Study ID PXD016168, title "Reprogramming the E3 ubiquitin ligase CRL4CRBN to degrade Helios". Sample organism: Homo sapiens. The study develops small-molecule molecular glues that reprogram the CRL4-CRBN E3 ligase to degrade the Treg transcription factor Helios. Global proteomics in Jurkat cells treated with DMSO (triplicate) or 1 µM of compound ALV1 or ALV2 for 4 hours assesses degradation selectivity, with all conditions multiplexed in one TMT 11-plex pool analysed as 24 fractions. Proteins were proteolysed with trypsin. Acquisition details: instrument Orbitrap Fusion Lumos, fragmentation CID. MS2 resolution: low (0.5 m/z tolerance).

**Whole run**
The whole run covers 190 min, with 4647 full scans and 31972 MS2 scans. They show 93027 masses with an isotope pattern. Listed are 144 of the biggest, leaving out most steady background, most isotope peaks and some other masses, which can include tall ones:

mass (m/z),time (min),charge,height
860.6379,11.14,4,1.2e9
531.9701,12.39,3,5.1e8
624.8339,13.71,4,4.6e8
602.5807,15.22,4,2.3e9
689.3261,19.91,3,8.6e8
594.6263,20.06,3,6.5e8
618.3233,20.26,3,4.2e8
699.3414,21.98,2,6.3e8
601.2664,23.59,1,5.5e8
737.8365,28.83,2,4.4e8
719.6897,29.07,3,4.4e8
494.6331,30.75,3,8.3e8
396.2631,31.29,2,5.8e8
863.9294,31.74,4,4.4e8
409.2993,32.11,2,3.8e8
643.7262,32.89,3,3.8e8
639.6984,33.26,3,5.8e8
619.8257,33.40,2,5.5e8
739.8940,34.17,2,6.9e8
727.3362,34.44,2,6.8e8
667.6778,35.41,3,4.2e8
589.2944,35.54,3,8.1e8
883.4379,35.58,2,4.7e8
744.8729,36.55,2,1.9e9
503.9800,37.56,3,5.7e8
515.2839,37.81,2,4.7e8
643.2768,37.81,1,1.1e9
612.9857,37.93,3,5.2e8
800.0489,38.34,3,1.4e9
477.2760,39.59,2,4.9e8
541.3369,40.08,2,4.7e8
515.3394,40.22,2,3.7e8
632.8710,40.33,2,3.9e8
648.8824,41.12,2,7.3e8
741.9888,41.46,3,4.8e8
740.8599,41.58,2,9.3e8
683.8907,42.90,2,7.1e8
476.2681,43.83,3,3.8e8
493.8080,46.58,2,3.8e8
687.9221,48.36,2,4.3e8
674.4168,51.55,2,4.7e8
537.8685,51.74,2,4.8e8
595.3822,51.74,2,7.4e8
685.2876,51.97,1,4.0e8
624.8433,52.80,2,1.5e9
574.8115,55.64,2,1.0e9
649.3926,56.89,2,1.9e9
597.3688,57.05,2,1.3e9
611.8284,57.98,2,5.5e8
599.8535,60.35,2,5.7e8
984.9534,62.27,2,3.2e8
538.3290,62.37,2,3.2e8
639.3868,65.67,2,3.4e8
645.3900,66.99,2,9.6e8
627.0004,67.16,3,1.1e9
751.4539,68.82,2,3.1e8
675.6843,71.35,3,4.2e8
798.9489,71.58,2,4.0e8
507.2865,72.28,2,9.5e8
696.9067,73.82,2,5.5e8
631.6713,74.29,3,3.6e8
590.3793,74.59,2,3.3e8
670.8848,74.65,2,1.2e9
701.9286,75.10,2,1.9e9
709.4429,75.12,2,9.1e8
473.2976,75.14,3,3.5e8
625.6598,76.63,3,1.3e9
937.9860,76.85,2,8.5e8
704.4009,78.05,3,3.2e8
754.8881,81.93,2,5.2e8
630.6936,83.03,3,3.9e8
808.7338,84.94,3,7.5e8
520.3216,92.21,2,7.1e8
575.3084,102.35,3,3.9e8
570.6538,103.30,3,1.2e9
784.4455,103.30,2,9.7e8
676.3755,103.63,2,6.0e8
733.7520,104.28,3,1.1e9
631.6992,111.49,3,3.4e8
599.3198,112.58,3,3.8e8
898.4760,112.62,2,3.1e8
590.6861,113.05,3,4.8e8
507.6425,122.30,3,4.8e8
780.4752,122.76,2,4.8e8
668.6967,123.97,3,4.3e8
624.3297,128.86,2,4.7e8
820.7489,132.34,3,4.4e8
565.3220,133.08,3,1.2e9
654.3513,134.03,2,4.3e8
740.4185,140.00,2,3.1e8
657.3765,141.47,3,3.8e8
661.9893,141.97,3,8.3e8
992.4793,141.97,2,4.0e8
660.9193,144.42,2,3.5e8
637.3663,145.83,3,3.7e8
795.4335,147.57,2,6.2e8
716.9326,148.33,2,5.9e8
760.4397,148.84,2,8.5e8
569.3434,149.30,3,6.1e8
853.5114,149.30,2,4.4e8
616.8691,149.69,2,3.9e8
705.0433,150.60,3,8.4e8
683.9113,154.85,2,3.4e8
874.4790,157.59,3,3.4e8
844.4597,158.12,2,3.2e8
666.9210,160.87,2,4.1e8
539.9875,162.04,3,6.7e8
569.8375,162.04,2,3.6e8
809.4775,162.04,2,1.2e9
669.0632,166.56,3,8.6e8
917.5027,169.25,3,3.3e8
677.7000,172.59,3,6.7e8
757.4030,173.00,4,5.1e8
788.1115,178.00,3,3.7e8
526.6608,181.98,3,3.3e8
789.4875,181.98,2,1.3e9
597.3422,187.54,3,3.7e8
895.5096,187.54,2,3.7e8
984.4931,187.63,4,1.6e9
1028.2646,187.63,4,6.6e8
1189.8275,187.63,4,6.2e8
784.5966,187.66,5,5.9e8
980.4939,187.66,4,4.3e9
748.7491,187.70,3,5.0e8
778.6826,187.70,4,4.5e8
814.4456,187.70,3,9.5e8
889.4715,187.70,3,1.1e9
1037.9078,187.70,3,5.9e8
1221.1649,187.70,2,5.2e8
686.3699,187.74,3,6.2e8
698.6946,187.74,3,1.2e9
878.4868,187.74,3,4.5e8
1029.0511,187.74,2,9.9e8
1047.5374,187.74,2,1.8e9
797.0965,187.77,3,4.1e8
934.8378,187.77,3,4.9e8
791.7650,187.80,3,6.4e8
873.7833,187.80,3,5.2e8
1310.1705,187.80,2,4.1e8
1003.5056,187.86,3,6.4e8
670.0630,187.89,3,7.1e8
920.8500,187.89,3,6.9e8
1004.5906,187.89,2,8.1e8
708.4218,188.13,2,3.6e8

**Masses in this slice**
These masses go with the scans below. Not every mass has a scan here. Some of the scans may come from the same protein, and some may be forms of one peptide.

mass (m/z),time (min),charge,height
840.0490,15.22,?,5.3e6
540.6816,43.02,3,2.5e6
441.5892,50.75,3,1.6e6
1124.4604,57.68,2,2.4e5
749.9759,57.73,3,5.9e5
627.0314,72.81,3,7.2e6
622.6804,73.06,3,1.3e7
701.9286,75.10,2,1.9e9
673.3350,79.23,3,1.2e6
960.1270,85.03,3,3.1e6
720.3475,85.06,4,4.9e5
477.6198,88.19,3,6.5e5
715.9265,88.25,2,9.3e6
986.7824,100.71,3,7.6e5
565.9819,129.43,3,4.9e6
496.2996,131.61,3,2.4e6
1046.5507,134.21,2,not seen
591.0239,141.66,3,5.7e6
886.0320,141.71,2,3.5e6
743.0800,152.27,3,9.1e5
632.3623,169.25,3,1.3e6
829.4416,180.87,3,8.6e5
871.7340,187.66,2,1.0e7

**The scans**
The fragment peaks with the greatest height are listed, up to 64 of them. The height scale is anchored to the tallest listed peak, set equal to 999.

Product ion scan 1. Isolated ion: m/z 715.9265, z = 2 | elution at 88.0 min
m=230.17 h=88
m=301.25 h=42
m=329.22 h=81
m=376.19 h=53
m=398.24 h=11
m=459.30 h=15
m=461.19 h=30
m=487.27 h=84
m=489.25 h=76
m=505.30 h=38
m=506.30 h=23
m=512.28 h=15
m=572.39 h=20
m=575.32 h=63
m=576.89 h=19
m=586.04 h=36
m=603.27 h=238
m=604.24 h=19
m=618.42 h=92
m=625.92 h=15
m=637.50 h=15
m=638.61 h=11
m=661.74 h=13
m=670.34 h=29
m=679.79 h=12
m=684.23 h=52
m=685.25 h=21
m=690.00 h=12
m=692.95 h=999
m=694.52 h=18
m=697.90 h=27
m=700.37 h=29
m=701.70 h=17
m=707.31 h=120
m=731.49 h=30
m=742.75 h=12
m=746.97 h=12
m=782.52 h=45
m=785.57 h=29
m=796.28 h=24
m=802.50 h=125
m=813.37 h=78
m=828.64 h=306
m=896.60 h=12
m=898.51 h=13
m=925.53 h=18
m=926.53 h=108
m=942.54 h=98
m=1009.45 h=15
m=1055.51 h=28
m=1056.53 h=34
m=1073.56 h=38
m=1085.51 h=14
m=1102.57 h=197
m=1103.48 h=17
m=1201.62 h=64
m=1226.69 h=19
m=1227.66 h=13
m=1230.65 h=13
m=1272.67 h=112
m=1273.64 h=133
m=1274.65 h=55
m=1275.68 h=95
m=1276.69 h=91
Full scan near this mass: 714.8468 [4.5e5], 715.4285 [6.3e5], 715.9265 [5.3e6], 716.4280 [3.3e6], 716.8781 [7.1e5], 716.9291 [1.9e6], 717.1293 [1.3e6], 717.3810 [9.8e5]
Ion assignments: 376.19 y1, 505.30 y2, 618.42 y3, 731.49 y4, 828.64 y5, 942.54 y6, 1102.57 y7, 329.22 b1, 489.25 b2, 603.27 b3, 700.37 b4, 813.37 b5, 926.53 b6, 1055.51 b7, 487.27 y2-H2O, 796.28 b5-NH3, 301.25 a1, 461.19 a2, 575.32 a3, 604.24 b3 13C, 1103.48 y7 13C
Rank 1: [+229.1629]-VC[+57.0215]NPIIT[+27.9949]K[+229.1629]
Est. probability: 0.90

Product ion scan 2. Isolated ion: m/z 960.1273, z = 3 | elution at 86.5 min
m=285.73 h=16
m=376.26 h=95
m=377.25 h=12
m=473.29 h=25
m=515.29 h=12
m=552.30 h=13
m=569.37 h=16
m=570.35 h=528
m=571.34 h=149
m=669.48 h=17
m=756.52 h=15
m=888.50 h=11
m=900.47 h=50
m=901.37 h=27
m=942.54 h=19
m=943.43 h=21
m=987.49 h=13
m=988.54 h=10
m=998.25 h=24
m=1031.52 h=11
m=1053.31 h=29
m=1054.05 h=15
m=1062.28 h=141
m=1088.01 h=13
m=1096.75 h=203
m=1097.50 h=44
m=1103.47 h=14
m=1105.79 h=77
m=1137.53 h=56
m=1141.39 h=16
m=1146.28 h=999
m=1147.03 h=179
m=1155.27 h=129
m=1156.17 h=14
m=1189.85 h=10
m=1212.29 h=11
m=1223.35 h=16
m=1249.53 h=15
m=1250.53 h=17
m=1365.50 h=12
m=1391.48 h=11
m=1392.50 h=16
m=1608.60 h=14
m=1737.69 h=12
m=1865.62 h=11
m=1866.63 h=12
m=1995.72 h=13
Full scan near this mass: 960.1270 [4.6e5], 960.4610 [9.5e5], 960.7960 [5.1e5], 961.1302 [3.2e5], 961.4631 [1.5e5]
Ion assignments: 376.26 y1, 473.29 y2, 570.35 y3, 756.52 y5, 1096.75 y17++, 515.29 b3, 900.47 b7, 987.49 b8, 998.25 b16++, 1062.28 b17++, 1105.79 b18++, 1155.27 b19++, 1146.28 b19-H2O++, 377.25 y1 13C, 571.34 y3 13C, 901.37 b7 13C, 988.54 b8 13C
Rank 1: [+229.1629]-DVADGNVSDFDNEEEEQSVPPK[+229.1629]
Est. probability: 0.99

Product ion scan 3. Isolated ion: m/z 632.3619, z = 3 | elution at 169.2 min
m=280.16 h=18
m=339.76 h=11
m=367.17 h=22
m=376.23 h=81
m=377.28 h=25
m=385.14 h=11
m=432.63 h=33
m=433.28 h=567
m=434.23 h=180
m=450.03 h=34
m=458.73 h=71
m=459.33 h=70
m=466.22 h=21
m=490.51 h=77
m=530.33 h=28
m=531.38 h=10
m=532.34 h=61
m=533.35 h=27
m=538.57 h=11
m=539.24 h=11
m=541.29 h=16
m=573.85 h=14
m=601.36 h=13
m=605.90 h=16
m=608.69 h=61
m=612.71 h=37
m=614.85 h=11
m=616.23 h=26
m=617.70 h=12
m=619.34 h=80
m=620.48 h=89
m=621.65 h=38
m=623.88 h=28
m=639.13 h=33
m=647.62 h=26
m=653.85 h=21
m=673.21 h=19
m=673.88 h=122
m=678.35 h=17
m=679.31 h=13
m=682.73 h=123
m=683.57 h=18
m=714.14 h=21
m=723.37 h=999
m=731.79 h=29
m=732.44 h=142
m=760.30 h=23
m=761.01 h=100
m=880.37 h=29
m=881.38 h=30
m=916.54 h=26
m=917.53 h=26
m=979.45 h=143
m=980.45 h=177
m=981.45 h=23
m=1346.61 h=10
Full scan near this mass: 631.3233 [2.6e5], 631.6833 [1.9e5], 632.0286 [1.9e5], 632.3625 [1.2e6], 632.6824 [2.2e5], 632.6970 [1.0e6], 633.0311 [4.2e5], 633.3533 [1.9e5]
Ion assignments: 376.23 y1, 433.28 y2, 532.34 y3, 619.34 y4, 732.44 y5, 916.54 y7, 458.73 y7++, 678.35 b4, 880.37 b6, 979.45 b7, 682.73 b11++, 731.79 b12++, 723.37 b12-H2O++, 434.23 y2 13C, 533.35 y3 13C
Rank 1: [+229.1629]-FMAVSDVPSLSVGK[+229.1629]
Est. probability: 0.99

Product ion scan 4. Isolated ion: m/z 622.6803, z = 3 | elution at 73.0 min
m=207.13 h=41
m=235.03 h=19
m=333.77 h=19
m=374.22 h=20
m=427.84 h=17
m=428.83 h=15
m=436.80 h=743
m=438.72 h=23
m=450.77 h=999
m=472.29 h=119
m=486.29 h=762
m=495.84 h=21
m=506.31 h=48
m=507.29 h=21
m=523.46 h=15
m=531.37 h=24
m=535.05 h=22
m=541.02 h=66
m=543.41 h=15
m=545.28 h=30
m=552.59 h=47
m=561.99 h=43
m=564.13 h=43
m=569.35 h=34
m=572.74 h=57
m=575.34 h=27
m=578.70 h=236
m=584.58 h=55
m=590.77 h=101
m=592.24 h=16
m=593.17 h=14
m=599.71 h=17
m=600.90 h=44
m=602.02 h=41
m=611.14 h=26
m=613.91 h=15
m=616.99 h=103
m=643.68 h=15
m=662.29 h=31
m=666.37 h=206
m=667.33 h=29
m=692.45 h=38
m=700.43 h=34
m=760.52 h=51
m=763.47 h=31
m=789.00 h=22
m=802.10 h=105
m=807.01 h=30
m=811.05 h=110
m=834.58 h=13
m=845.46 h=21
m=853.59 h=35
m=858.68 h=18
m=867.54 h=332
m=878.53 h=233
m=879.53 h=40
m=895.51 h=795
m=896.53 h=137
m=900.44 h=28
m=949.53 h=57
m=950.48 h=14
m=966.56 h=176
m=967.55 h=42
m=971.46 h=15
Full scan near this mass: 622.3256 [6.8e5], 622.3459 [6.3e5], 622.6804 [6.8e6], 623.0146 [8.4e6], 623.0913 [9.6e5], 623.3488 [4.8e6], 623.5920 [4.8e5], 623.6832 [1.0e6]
Ion assignments: 895.51 y8, 966.56 y9, 552.59 y10++, 600.90 y11++, 506.31 b2, 666.37 b3, 763.47 b4, 900.44 b5, 450.77 b5++, 486.29 b6++, 584.58 b8++, 662.29 b9++, 760.52 b11++, 811.05 b12++, 867.54 b13++, 578.70 b13+++, 878.53 y8-NH3, 802.10 b12-H2O++, 616.99 p-H2O+++, 507.29 b2 13C, 667.33 b3 13C, 879.53 y8-NH3 13C, 896.53 y8 13C, 967.55 y9 13C
Rank 1: [+229.1629]-YIC[+57.0215]PHAPVRPVTLN
Est. probability: 0.99

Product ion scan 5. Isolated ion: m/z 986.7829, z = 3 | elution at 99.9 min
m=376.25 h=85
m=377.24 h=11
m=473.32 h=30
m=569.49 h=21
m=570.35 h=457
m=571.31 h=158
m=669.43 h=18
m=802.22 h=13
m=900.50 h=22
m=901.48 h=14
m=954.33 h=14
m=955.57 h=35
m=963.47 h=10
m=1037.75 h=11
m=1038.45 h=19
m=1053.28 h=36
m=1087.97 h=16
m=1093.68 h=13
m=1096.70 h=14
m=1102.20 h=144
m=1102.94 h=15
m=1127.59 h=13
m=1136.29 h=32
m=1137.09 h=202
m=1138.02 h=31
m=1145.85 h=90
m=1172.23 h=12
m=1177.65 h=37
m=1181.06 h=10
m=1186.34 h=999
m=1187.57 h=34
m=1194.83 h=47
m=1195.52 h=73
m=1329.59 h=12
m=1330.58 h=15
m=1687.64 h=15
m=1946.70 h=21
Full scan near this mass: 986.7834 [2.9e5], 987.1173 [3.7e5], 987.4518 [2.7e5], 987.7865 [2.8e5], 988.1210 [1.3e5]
Compared with scan 2, this peptide measures about 79.97 Da heavier. The peaks in common include that scan's b7, y1, y2 and y3. Moved by the same mass, divided by the ion's charge: that scan's b17++ to 1102.20.
Ion assignments: 376.25 y1, 473.32 y2, 570.35 y3, 669.43 y4, 900.50 b7, 1329.59 b10, 1687.64 b13, 1102.20 b17++, 1053.28 b17-H3PO4++, 1186.34 b19-H2O++, 1145.85 b18++ or b19-H3PO4++, 377.24 y1 13C, 571.31 y3 13C, 901.48 b7 13C
Rank 1: [+229.1629]-DVADGNVS[+79.9663]DFDNEEEEQSVPPK[+229.1629]
Est. probability: 0.80

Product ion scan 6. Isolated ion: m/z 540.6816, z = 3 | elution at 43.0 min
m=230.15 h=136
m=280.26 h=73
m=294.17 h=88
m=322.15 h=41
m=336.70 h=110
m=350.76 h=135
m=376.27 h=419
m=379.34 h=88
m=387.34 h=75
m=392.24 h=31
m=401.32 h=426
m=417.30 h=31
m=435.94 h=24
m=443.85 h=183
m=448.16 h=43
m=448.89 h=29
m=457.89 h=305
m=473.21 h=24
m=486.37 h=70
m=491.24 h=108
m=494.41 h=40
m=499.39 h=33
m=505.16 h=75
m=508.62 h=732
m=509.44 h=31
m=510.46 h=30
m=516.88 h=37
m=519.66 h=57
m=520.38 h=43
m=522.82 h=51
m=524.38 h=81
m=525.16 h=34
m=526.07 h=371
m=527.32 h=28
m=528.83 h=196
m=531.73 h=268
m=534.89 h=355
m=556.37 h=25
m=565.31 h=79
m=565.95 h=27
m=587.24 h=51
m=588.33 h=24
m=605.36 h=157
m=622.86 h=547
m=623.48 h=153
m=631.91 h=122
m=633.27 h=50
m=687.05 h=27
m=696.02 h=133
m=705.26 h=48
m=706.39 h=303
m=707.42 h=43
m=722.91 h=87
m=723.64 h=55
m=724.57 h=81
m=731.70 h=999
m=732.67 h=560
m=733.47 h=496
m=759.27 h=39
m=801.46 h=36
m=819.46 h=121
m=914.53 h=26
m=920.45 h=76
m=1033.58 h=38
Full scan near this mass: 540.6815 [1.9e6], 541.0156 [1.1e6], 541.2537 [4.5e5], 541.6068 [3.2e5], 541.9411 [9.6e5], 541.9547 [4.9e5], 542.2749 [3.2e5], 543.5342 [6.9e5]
Ion assignments: 376.27 y1, 491.24 y2, 605.36 y3, 706.39 y4, 819.46 y5, 920.45 y6, 1033.58 y7, 294.17 b1++, 350.76 b2++, 401.32 b3++, 457.89 b4++, 508.62 b5++, 565.31 b6++, 622.86 b7++, 499.39 b5-H2O++, 534.89 p-H2O+++, 707.42 y4 13C
Rank 1: [+229.1629]-K[+229.1629]ITITNDK[+229.1629]
Est. probability: 0.99

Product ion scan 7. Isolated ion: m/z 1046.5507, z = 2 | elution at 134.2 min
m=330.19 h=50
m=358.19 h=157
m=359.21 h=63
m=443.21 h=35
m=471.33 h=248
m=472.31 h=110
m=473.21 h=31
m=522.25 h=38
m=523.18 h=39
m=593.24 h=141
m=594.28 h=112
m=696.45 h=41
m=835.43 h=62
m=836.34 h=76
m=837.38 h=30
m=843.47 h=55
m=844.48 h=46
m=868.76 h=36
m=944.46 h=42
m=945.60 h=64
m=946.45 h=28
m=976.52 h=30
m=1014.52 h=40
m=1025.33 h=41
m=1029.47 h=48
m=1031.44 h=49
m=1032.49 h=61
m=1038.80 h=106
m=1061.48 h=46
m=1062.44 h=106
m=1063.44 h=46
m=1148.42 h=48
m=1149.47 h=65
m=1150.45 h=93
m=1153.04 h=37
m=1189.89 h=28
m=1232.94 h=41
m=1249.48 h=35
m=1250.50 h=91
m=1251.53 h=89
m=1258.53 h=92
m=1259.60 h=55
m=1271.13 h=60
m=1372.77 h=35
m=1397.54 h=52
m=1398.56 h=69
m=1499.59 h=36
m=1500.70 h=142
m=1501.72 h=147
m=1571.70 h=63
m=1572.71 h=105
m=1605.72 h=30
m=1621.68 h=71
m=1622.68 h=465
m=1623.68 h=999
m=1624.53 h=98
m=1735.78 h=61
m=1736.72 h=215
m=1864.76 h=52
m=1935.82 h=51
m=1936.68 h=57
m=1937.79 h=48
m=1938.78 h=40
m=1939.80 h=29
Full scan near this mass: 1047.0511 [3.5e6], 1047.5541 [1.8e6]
Ion assignments: 522.25 y4, 593.24 y5, 835.43 y7, 1061.48 y9, 1148.42 y10, 1249.48 y11, 1621.68 y14, 358.19 b1, 471.33 b2, 696.45 b4, 843.47 b5, 944.46 b6, 1031.44 b7, 1499.59 b11, 1014.52 b7-NH3, 330.19 a1, 443.21 a2
Rank 1: [+229.1629]-QLPQFTSPELEAPYSR
Est. probability: 0.99

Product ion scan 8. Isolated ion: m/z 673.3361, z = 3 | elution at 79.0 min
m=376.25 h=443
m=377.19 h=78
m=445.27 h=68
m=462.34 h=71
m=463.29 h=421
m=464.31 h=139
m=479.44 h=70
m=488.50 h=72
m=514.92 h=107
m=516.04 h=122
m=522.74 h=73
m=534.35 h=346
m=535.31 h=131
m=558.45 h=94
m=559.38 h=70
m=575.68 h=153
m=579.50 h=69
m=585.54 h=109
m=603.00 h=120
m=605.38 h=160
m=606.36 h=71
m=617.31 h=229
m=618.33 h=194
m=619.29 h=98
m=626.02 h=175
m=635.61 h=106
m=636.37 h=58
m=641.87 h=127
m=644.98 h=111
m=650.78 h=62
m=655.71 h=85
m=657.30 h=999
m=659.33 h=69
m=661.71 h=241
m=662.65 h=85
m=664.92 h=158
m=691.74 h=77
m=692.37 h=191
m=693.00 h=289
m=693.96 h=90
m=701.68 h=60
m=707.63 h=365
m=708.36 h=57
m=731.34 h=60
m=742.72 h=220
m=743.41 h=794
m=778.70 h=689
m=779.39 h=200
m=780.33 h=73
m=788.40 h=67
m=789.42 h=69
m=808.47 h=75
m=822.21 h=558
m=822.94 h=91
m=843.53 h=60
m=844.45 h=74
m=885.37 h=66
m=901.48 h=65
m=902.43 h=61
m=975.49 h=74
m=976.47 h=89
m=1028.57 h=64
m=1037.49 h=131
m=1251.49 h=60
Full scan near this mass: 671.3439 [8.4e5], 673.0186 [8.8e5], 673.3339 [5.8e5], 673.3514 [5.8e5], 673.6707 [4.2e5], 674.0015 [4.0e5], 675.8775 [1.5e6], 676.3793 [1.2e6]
Ion assignments: 376.25 y1, 463.29 y2, 534.35 y3, 605.38 y4, 522.74 y7++, 779.39 b4, 975.49 b6, 626.02 b8++, 707.63 b9++, 742.72 b10++, 778.70 b11++, 822.21 b12++, 445.27 y2-H2O, 377.19 y1 13C, 464.31 y2 13C, 535.31 y3 13C, 606.36 y4 13C, 780.33 b4 13C
Rank 1: [+229.1629]-QFNC[+57.0215]PVC[+57.0215]DYAASK[+229.1629]
Est. probability: 0.99

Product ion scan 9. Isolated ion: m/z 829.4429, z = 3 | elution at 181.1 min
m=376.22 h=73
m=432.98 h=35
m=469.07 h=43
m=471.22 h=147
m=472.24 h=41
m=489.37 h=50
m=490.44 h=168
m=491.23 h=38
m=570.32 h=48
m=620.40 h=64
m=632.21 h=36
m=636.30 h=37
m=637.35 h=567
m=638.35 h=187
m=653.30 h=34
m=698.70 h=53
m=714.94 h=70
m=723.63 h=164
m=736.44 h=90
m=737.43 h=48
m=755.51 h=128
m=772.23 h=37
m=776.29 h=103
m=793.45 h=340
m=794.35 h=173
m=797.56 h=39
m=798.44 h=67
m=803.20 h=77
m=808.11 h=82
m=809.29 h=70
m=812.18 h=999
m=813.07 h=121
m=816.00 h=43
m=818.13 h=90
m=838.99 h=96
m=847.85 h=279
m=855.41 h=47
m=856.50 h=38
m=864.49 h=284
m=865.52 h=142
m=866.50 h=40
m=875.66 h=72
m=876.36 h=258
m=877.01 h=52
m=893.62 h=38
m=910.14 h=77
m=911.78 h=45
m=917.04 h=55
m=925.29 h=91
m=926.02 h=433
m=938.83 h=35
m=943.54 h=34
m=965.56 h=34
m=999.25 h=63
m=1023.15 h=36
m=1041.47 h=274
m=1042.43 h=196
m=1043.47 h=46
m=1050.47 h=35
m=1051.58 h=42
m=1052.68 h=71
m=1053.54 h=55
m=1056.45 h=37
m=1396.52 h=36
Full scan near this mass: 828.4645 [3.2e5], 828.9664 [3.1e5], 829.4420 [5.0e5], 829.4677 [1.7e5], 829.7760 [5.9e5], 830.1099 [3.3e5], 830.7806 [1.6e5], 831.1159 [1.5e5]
Ion assignments: 376.22 y1, 490.44 y2, 637.35 y3, 736.44 y4, 793.45 y5, 864.49 y6, 489.37 y7++, 723.63 y11++, 471.22 b2, 855.41 b6, 1041.47 b7, 755.51 b11++, 812.18 b12++, 847.85 b13++, 876.36 b14++, 925.29 b15++, 620.40 y3-NH3, 638.35 y3 13C, 737.43 y4 13C, 794.35 y5 13C, 865.52 y6 13C, 1042.43 b7 13C
Rank 1: [+229.1629]-QLPN[+0.9840]GDWPQENIAGVFNK[+229.1629]
Est. probability: 0.90
Alternative assignments: [+229.1629]-Q[+0.9840]LPNGDWPQENIAGVFNK[+229.1629] [0.10]
These differ only in where the modification sits.

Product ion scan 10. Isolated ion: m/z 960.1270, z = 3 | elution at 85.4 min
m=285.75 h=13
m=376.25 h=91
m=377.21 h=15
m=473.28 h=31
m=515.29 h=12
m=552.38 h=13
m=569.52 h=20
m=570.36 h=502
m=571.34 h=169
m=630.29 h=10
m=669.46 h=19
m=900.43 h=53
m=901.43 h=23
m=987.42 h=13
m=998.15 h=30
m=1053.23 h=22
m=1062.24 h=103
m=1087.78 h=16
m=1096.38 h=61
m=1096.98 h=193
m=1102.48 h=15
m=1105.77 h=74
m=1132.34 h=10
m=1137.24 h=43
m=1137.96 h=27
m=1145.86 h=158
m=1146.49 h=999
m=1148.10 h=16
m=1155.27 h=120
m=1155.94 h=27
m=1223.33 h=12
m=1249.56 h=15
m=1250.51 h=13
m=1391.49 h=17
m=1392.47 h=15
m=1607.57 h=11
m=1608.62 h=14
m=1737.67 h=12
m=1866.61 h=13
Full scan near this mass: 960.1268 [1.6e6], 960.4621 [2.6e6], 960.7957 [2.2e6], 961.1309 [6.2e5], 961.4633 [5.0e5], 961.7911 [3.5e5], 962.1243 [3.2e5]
The same precursor as scan 2. The peaks in common include that scan's b8, b16++, b17++, b18++, b19++, y1, y2 and y3.
Ion assignments: 376.25 y1, 473.28 y2, 570.36 y3, 669.46 y4, 515.29 b3, 630.29 b4, 900.43 b7, 987.42 b8, 1102.48 b9, 1249.56 b10, 998.15 b16++, 1062.24 b17++, 1105.77 b18++, 1155.27 b19++, 1146.49 b19-H2O++, 377.21 y1 13C, 571.34 y3 13C, 901.43 b7 13C, 1250.51 b10 13C
Rank 1: [+229.1629]-DVADGNVSDFDNEEEEQSVPPK[+229.1629]
Est. probability: 0.99

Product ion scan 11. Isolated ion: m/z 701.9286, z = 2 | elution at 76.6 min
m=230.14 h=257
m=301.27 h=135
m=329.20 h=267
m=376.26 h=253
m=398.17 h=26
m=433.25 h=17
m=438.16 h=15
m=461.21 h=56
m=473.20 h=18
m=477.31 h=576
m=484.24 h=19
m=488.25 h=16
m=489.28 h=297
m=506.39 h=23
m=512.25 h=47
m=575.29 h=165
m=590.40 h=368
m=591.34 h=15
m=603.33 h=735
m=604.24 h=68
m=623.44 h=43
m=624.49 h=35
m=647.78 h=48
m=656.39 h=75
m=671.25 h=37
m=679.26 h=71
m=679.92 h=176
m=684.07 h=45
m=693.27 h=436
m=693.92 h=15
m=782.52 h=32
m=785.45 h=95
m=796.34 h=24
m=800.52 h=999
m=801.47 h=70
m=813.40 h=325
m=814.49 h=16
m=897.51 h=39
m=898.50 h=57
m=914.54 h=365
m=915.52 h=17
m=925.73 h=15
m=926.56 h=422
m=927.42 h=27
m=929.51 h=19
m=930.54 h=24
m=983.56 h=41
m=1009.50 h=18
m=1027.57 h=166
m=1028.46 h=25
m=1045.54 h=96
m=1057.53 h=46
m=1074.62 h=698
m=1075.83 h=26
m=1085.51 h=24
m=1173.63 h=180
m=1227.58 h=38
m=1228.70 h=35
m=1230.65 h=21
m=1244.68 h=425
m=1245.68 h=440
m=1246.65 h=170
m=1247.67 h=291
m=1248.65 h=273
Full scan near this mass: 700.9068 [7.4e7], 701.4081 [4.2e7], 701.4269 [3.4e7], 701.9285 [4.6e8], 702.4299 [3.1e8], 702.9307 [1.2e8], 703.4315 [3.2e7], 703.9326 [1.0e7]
Relative to scan 1, this peptide measures about 28.00 Da lighter. Shared peaks include that scan's b1, b2, b3, b5, b6 and y1. Shifted by that mass: scan 1's b7 to 1027.57, y2 to 477.31, y3 to 590.40, y5 to 800.52, y6 to 914.54.
Ion assignments: 376.26 y1, 477.31 y2, 590.40 y3, 800.52 y5, 914.54 y6, 1074.62 y7, 329.20 b1, 489.28 b2, 603.33 b3, 813.40 b5, 926.56 b6, 1027.57 b7, 782.52 y5-H2O, 897.51 y6-NH3, 1057.53 y7-NH3, 796.34 b5-NH3, 301.27 a1, 461.21 a2, 575.29 a3, 785.45 a5, 898.50 a6, 693.27 p-H2O++, 591.34 y3 13C, 604.24 b3 13C, 801.47 y5 13C, 814.49 b5 13C, 915.52 y6 13C, 927.42 b6 13C, 1028.46 b7 13C
Rank 1: [+229.1629]-VC[+57.0215]NPIITK[+229.1629]
Est. probability: 0.99

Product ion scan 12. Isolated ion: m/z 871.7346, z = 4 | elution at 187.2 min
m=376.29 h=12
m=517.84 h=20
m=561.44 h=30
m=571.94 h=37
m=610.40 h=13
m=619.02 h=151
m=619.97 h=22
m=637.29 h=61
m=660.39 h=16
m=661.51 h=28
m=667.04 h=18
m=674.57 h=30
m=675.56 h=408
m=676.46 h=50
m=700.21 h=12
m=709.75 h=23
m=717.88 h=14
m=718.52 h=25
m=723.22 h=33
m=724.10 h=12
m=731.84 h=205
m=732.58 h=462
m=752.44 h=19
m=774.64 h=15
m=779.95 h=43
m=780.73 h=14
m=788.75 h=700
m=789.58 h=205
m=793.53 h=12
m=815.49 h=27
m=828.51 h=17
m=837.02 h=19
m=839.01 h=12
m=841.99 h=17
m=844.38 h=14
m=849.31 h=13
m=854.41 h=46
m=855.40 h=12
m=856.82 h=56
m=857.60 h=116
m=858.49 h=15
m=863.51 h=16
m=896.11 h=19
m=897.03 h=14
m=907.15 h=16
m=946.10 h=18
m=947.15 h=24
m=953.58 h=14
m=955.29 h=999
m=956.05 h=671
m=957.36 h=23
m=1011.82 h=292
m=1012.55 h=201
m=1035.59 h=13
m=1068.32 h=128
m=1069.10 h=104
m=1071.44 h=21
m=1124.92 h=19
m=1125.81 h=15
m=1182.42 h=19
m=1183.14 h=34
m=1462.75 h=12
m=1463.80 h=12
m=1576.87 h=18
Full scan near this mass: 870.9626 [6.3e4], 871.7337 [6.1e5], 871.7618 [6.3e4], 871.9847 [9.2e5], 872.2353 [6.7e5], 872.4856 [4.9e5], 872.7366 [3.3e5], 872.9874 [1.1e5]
Ion assignments: 1071.44 y9, 856.82 y15++, 571.94 y15+++, 955.29 y17++, 637.29 y17+++, 1011.82 y18++, 1068.32 y19++, 561.44 b9++, 619.02 b10++, 675.56 b11++, 731.84 b12++, 661.51 b4-H2O, 788.75 b13++ or y21+++
Rank 1: [+229.1629]-HIAQLAGNSDLILPVPAFNVIN[+0.9840]GGSHAGNK[+229.1629]
Est. probability: 0.60
Alternative assignments: [+229.1629]-HIAQLAGNSDLILPVPAFNVINGGSHAGN[+0.9840]K[+229.1629] [0.25]
These differ only in where the modification sits.

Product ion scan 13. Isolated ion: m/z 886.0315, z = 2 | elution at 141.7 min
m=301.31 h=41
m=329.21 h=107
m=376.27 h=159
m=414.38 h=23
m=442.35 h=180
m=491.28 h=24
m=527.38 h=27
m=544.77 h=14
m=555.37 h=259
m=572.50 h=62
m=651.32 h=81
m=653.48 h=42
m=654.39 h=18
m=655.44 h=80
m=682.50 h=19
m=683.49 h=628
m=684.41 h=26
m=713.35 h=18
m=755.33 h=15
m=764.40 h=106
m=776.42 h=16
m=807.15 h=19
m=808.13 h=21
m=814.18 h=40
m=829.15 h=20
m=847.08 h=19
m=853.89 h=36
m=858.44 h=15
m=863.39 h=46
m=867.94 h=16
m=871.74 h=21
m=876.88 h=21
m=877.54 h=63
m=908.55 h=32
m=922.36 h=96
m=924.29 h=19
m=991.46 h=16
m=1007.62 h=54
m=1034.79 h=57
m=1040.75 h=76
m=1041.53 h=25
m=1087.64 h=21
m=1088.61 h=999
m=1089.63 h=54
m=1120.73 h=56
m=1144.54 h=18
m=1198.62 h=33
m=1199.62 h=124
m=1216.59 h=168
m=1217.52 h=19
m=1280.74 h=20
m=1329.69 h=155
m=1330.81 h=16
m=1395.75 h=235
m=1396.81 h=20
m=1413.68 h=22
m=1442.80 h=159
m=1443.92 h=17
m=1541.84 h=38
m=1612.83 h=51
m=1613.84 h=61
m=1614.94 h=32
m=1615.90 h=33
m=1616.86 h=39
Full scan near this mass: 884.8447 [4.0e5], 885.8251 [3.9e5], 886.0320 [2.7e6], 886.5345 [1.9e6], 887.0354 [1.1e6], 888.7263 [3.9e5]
Ion assignments: 376.27 y1, 491.28 y2, 651.32 y3, 764.40 y4, 863.39 y5, 1088.61 y7, 1216.59 y8, 1329.69 y9, 1442.80 y10, 329.21 b1, 442.35 b2, 555.37 b3, 683.49 b4, 908.55 b6, 1007.62 b7, 1120.73 b8, 1280.74 b9, 1395.75 b10, 1198.62 y8-H2O, 1199.62 y8-NH3, 301.31 a1, 414.38 a2, 527.38 a3, 655.44 a4, 684.41 b4 13C, 1089.63 y7 13C, 1217.52 y8 13C, 1330.81 y9 13C, 1396.81 b10 13C, 1443.92 y10 13C
Rank 1: [+229.1629]-VLLQPQVLC[+57.0215]DK[+229.1629]
Est. probability: 0.99

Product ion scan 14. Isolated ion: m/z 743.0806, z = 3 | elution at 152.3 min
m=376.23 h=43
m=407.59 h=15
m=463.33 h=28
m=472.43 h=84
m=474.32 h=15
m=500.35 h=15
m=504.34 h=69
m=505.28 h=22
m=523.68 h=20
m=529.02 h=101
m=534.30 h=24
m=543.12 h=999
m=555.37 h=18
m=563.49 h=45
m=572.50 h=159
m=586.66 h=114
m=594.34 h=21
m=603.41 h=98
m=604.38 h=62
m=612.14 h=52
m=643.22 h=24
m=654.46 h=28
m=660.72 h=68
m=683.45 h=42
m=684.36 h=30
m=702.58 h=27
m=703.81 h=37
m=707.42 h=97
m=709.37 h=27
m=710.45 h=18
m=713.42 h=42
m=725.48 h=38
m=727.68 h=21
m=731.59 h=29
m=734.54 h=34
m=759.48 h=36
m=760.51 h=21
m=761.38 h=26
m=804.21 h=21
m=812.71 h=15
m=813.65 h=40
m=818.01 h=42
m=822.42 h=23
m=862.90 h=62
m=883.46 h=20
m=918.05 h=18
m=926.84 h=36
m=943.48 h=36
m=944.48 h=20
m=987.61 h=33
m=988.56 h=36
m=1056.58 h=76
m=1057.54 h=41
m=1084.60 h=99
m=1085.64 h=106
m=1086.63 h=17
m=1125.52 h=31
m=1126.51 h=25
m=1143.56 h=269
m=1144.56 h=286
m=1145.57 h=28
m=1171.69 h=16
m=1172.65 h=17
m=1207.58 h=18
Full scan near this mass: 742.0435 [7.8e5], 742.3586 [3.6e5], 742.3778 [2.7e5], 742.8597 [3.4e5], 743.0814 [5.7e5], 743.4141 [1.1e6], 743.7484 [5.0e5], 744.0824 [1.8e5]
Ion assignments: 376.23 y1, 504.34 y2, 603.41 y3, 702.58 y4, 759.48 y5, 987.61 y7, 1084.60 y8, 543.12 y8++, 1171.69 y9, 586.66 y9++, 707.42 y11++, 555.37 b3, 683.45 b4, 943.48 b6, 472.43 b6++, 1056.58 b7, 529.02 b7++, 1143.56 b8, 572.50 b8++, 505.28 y2 13C, 760.51 y5 13C, 944.48 b6 13C, 1057.54 b7 13C
Rank 1: [+229.1629]-EPVQMELSPPMGVVQK[+229.1629]
Est. probability: 0.99

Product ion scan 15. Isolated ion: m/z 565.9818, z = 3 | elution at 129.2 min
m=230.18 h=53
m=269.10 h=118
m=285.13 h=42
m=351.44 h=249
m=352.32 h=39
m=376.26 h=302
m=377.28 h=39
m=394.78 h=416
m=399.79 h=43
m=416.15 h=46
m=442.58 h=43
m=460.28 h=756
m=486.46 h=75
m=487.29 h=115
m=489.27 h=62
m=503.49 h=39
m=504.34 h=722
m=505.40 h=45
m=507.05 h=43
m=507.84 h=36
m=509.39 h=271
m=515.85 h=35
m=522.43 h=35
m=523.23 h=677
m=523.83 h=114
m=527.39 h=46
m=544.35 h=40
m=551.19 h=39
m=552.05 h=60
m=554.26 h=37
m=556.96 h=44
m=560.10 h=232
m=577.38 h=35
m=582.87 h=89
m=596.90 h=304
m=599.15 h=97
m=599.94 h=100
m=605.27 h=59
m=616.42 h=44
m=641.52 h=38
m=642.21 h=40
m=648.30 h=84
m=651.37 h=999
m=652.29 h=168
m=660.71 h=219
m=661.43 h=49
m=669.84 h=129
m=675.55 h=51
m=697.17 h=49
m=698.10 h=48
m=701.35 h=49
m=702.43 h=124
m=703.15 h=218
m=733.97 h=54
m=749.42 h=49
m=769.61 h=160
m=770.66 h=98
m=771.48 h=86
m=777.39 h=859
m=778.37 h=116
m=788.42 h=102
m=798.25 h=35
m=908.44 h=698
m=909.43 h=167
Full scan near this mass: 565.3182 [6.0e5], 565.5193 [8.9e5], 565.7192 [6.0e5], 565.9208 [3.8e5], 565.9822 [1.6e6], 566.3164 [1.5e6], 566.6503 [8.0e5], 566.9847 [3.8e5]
Ion assignments: 376.26 y1, 504.34 y2, 651.37 y3, 788.42 y4, 394.78 y4++, 460.28 y5++, 577.38 b3, 648.30 b4, 777.39 b5, 908.44 b6, 523.23 b7++, 596.90 b8++, 487.29 y2-NH3, 660.71 b9++ or y9++, 505.40 y2 13C, 652.29 y3 13C, 778.37 b5 13C, 909.43 b6 13C
Rank 1: [+229.1629]-FSLAEMHFQK[+229.1629]
Est. probability: 0.99

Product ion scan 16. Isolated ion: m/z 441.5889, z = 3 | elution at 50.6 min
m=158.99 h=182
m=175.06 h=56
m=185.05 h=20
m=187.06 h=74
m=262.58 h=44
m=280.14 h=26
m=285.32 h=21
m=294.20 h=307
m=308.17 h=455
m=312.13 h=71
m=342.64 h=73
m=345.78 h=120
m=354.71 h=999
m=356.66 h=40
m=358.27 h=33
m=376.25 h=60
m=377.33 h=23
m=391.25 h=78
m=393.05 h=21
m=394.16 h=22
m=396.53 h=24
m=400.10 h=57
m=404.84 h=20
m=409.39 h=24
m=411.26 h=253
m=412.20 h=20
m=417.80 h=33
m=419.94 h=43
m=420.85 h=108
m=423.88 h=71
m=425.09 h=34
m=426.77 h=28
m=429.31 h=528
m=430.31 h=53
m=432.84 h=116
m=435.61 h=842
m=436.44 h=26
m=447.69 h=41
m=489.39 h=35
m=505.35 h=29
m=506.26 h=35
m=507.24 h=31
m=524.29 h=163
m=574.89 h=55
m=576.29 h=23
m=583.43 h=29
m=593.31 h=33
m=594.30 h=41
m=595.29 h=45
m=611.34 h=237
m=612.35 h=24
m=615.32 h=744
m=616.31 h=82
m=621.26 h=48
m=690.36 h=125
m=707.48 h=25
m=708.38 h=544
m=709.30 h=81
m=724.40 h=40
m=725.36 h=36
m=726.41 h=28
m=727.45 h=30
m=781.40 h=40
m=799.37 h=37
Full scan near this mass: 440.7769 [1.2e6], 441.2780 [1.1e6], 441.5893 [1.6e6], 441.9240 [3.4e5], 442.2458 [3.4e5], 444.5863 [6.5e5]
Ion assignments: 175.06 y1, 312.13 y2, 411.26 y3, 524.29 y4, 611.34 y5, 708.38 y6, 354.71 y6++, 358.27 b1, 429.31 b2, 615.32 b3, 308.17 b3++, 799.37 b5, 574.89 b8++, 294.20 y2-H2O, 394.16 y3-NH3, 690.36 y6-H2O, 345.78 y6-H2O++, 781.40 b5-H2O, 435.61 p-H2O+++, 158.99 imm(W), 430.31 b2 13C, 612.35 y5 13C, 616.31 b3 13C, 709.30 y6 13C
Rank 1: [+229.1629]-QAWPSLVHR
Est. probability: 0.99

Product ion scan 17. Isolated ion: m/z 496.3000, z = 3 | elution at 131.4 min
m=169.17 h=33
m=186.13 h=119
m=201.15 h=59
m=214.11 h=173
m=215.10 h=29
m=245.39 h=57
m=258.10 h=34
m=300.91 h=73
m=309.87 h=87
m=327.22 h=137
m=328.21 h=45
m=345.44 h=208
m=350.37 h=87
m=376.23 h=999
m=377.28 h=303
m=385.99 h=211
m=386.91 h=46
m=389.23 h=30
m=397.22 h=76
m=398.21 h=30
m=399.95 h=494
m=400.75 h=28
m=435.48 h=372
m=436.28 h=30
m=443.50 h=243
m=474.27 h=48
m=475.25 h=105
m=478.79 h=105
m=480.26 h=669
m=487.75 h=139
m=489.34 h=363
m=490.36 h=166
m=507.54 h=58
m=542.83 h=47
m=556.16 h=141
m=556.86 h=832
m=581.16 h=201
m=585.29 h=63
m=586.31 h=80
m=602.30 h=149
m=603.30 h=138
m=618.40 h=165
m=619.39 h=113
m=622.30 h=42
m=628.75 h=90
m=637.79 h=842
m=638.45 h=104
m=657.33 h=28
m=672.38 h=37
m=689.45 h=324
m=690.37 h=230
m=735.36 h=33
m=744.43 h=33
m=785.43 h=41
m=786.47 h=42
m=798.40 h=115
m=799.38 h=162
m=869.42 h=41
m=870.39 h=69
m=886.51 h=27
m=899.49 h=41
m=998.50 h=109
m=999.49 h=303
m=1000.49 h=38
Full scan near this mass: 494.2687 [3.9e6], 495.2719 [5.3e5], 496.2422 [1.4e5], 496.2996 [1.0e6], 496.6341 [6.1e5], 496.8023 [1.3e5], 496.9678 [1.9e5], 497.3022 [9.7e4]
Ion assignments: 376.23 y1, 489.34 y2, 618.40 y3, 309.87 y3++, 689.45 y4, 345.44 y4++, 443.50 y6++, 507.54 y7++, 581.16 y8++, 637.79 y9++, 214.11 b2, 327.22 b3, 474.27 b4, 602.30 b5, 350.37 b6++, 798.40 b7, 399.95 b7++, 869.42 b8, 435.48 b8++, 998.50 b9, 556.16 b10++, 672.38 y4-NH3, 385.99 y5-H2O++, 585.29 b5-NH3, 186.13 a2, 377.28 y1 13C
Rank 1: NVIFQPVAELK[+229.1629]
Est. probability: 0.99

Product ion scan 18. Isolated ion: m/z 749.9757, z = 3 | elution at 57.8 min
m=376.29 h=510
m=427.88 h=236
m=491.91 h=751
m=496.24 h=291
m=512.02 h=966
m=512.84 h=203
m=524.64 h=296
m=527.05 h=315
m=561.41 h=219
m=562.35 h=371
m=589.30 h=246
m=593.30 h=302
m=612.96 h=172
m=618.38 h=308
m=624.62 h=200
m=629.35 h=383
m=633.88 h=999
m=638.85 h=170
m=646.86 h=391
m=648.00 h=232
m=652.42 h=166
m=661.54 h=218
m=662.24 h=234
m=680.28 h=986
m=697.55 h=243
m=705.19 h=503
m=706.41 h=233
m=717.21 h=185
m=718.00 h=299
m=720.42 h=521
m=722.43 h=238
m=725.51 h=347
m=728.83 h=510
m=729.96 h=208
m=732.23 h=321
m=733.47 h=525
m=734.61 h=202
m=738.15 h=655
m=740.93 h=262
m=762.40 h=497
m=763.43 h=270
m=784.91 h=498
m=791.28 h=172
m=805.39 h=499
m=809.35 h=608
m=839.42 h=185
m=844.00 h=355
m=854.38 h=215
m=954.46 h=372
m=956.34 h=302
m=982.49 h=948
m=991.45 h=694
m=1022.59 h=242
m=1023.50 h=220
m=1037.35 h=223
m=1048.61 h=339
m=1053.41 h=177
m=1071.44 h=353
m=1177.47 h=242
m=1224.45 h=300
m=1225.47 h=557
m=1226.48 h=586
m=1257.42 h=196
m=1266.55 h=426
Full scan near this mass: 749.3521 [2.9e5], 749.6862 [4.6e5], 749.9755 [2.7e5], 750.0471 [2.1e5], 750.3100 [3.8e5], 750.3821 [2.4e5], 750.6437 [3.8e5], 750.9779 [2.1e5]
Ion assignments: 593.30 y4, 680.28 y5, 809.35 y6, 956.34 y7, 1071.44 y8, 1257.42 y10, 629.35 y10++, 722.43 y11++, 805.39 b6, 991.45 b7, 496.24 b7++, 524.64 b8++, 1177.47 b9, 589.30 b9++, 646.86 b10++, 720.42 b11++, 784.91 b12++, 1037.35 b16++, 662.24 y5-H2O, 791.28 y6-H2O, 1053.41 y8-H2O
Rank 1: [+229.1629]-QM[+15.9949]ADGGWGEDFESC[+57.0215]EER
Est. probability: 0.99

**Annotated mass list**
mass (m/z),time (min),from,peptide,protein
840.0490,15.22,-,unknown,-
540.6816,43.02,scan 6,[+229.1629]-K[+229.1629]ITITNDK[+229.1629],HSPA8 (or a close relative)
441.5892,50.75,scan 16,[+229.1629]-QAWPSLVHR,TTI1
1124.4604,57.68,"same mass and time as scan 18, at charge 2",[+229.1629]-QM[+15.9949]ADGGWGEDFESC[+57.0215]EER,LSS
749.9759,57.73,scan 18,[+229.1629]-QM[+15.9949]ADGGWGEDFESC[+57.0215]EER,LSS
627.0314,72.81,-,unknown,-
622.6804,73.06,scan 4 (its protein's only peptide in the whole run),[+229.1629]-YIC[+57.0215]PHAPVRPVTLN,LYPLA1 (rests on one peptide)
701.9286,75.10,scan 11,[+229.1629]-VC[+57.0215]NPIITK[+229.1629],HSPA8
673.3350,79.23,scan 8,[+229.1629]-QFNC[+57.0215]PVC[+57.0215]DYAASK[+229.1629],REST
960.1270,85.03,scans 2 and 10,[+229.1629]-DVADGNVSDFDNEEEEQSVPPK[+229.1629],TTI1
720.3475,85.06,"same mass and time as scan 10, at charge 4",[+229.1629]-DVADGNVSDFDNEEEEQSVPPK[+229.1629],TTI1
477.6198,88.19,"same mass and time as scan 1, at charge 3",[+229.1629]-VC[+57.0215]NPIIT[+27.9949]K[+229.1629],HSPA8
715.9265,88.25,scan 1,[+229.1629]-VC[+57.0215]NPIIT[+27.9949]K[+229.1629],HSPA8
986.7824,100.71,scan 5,[+229.1629]-DVADGNVS[+79.9663]DFDNEEEEQSVPPK[+229.1629] (uncertain),"TTI1, if the peptide is right"
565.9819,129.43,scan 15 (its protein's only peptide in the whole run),[+229.1629]-FSLAEMHFQK[+229.1629],CDC27 (rests on one peptide)
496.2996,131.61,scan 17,NVIFQPVAELK[+229.1629],PFKP
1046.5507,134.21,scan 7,[+229.1629]-QLPQFTSPELEAPYSR,MON1B
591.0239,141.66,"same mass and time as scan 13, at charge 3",[+229.1629]-VLLQPQVLC[+57.0215]DK[+229.1629],FOCAD
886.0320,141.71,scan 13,[+229.1629]-VLLQPQVLC[+57.0215]DK[+229.1629],FOCAD
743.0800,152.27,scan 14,[+229.1629]-EPVQMELSPPMGVVQK[+229.1629],REST
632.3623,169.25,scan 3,[+229.1629]-FMAVSDVPSLSVGK[+229.1629],FOCAD
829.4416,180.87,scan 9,[+229.1629]-QLPN[+0.9840]GDWPQENIAGVFNK[+229.1629] (site uncertain),LSS
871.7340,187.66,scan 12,[+229.1629]-HIAQLAGNSDLILPVPAFNVIN[+0.9840]GGSHAGNK[+229.1629] (site uncertain),ENO2

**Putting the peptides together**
- Scans 1, 6 and 11: 2 peptides of Heat shock cognate 71 kDa protein (HSPA8, P11142). These scans cover residues 500-507 and 602-609 of its 646 residues. 1 of the peptides could also come from a close relative.
- Scans 2, 10 and 16: 2 peptides of TELO2-interacting protein 1 homolog (TTI1, O43156). These scans cover residues 821-842 and 909-917 of its 1089 residues. Scan 5 may belong here too.
- Scans 3 and 13: 2 peptides of Focadhesin (FOCAD, Q5VW36). These scans cover residues 201-211 and 564-577 of its 1801 residues.
- Scans 8 and 14: 2 peptides of RE1-silencing transcription factor (REST, Q13127). These scans cover residues 388-400 and 775-790 of its 1097 residues.
- Scans 9 and 18: 2 peptides of Lanosterol synthase (LSS, P48449). These scans cover residues 623-639 and 681-698 of its 732 residues.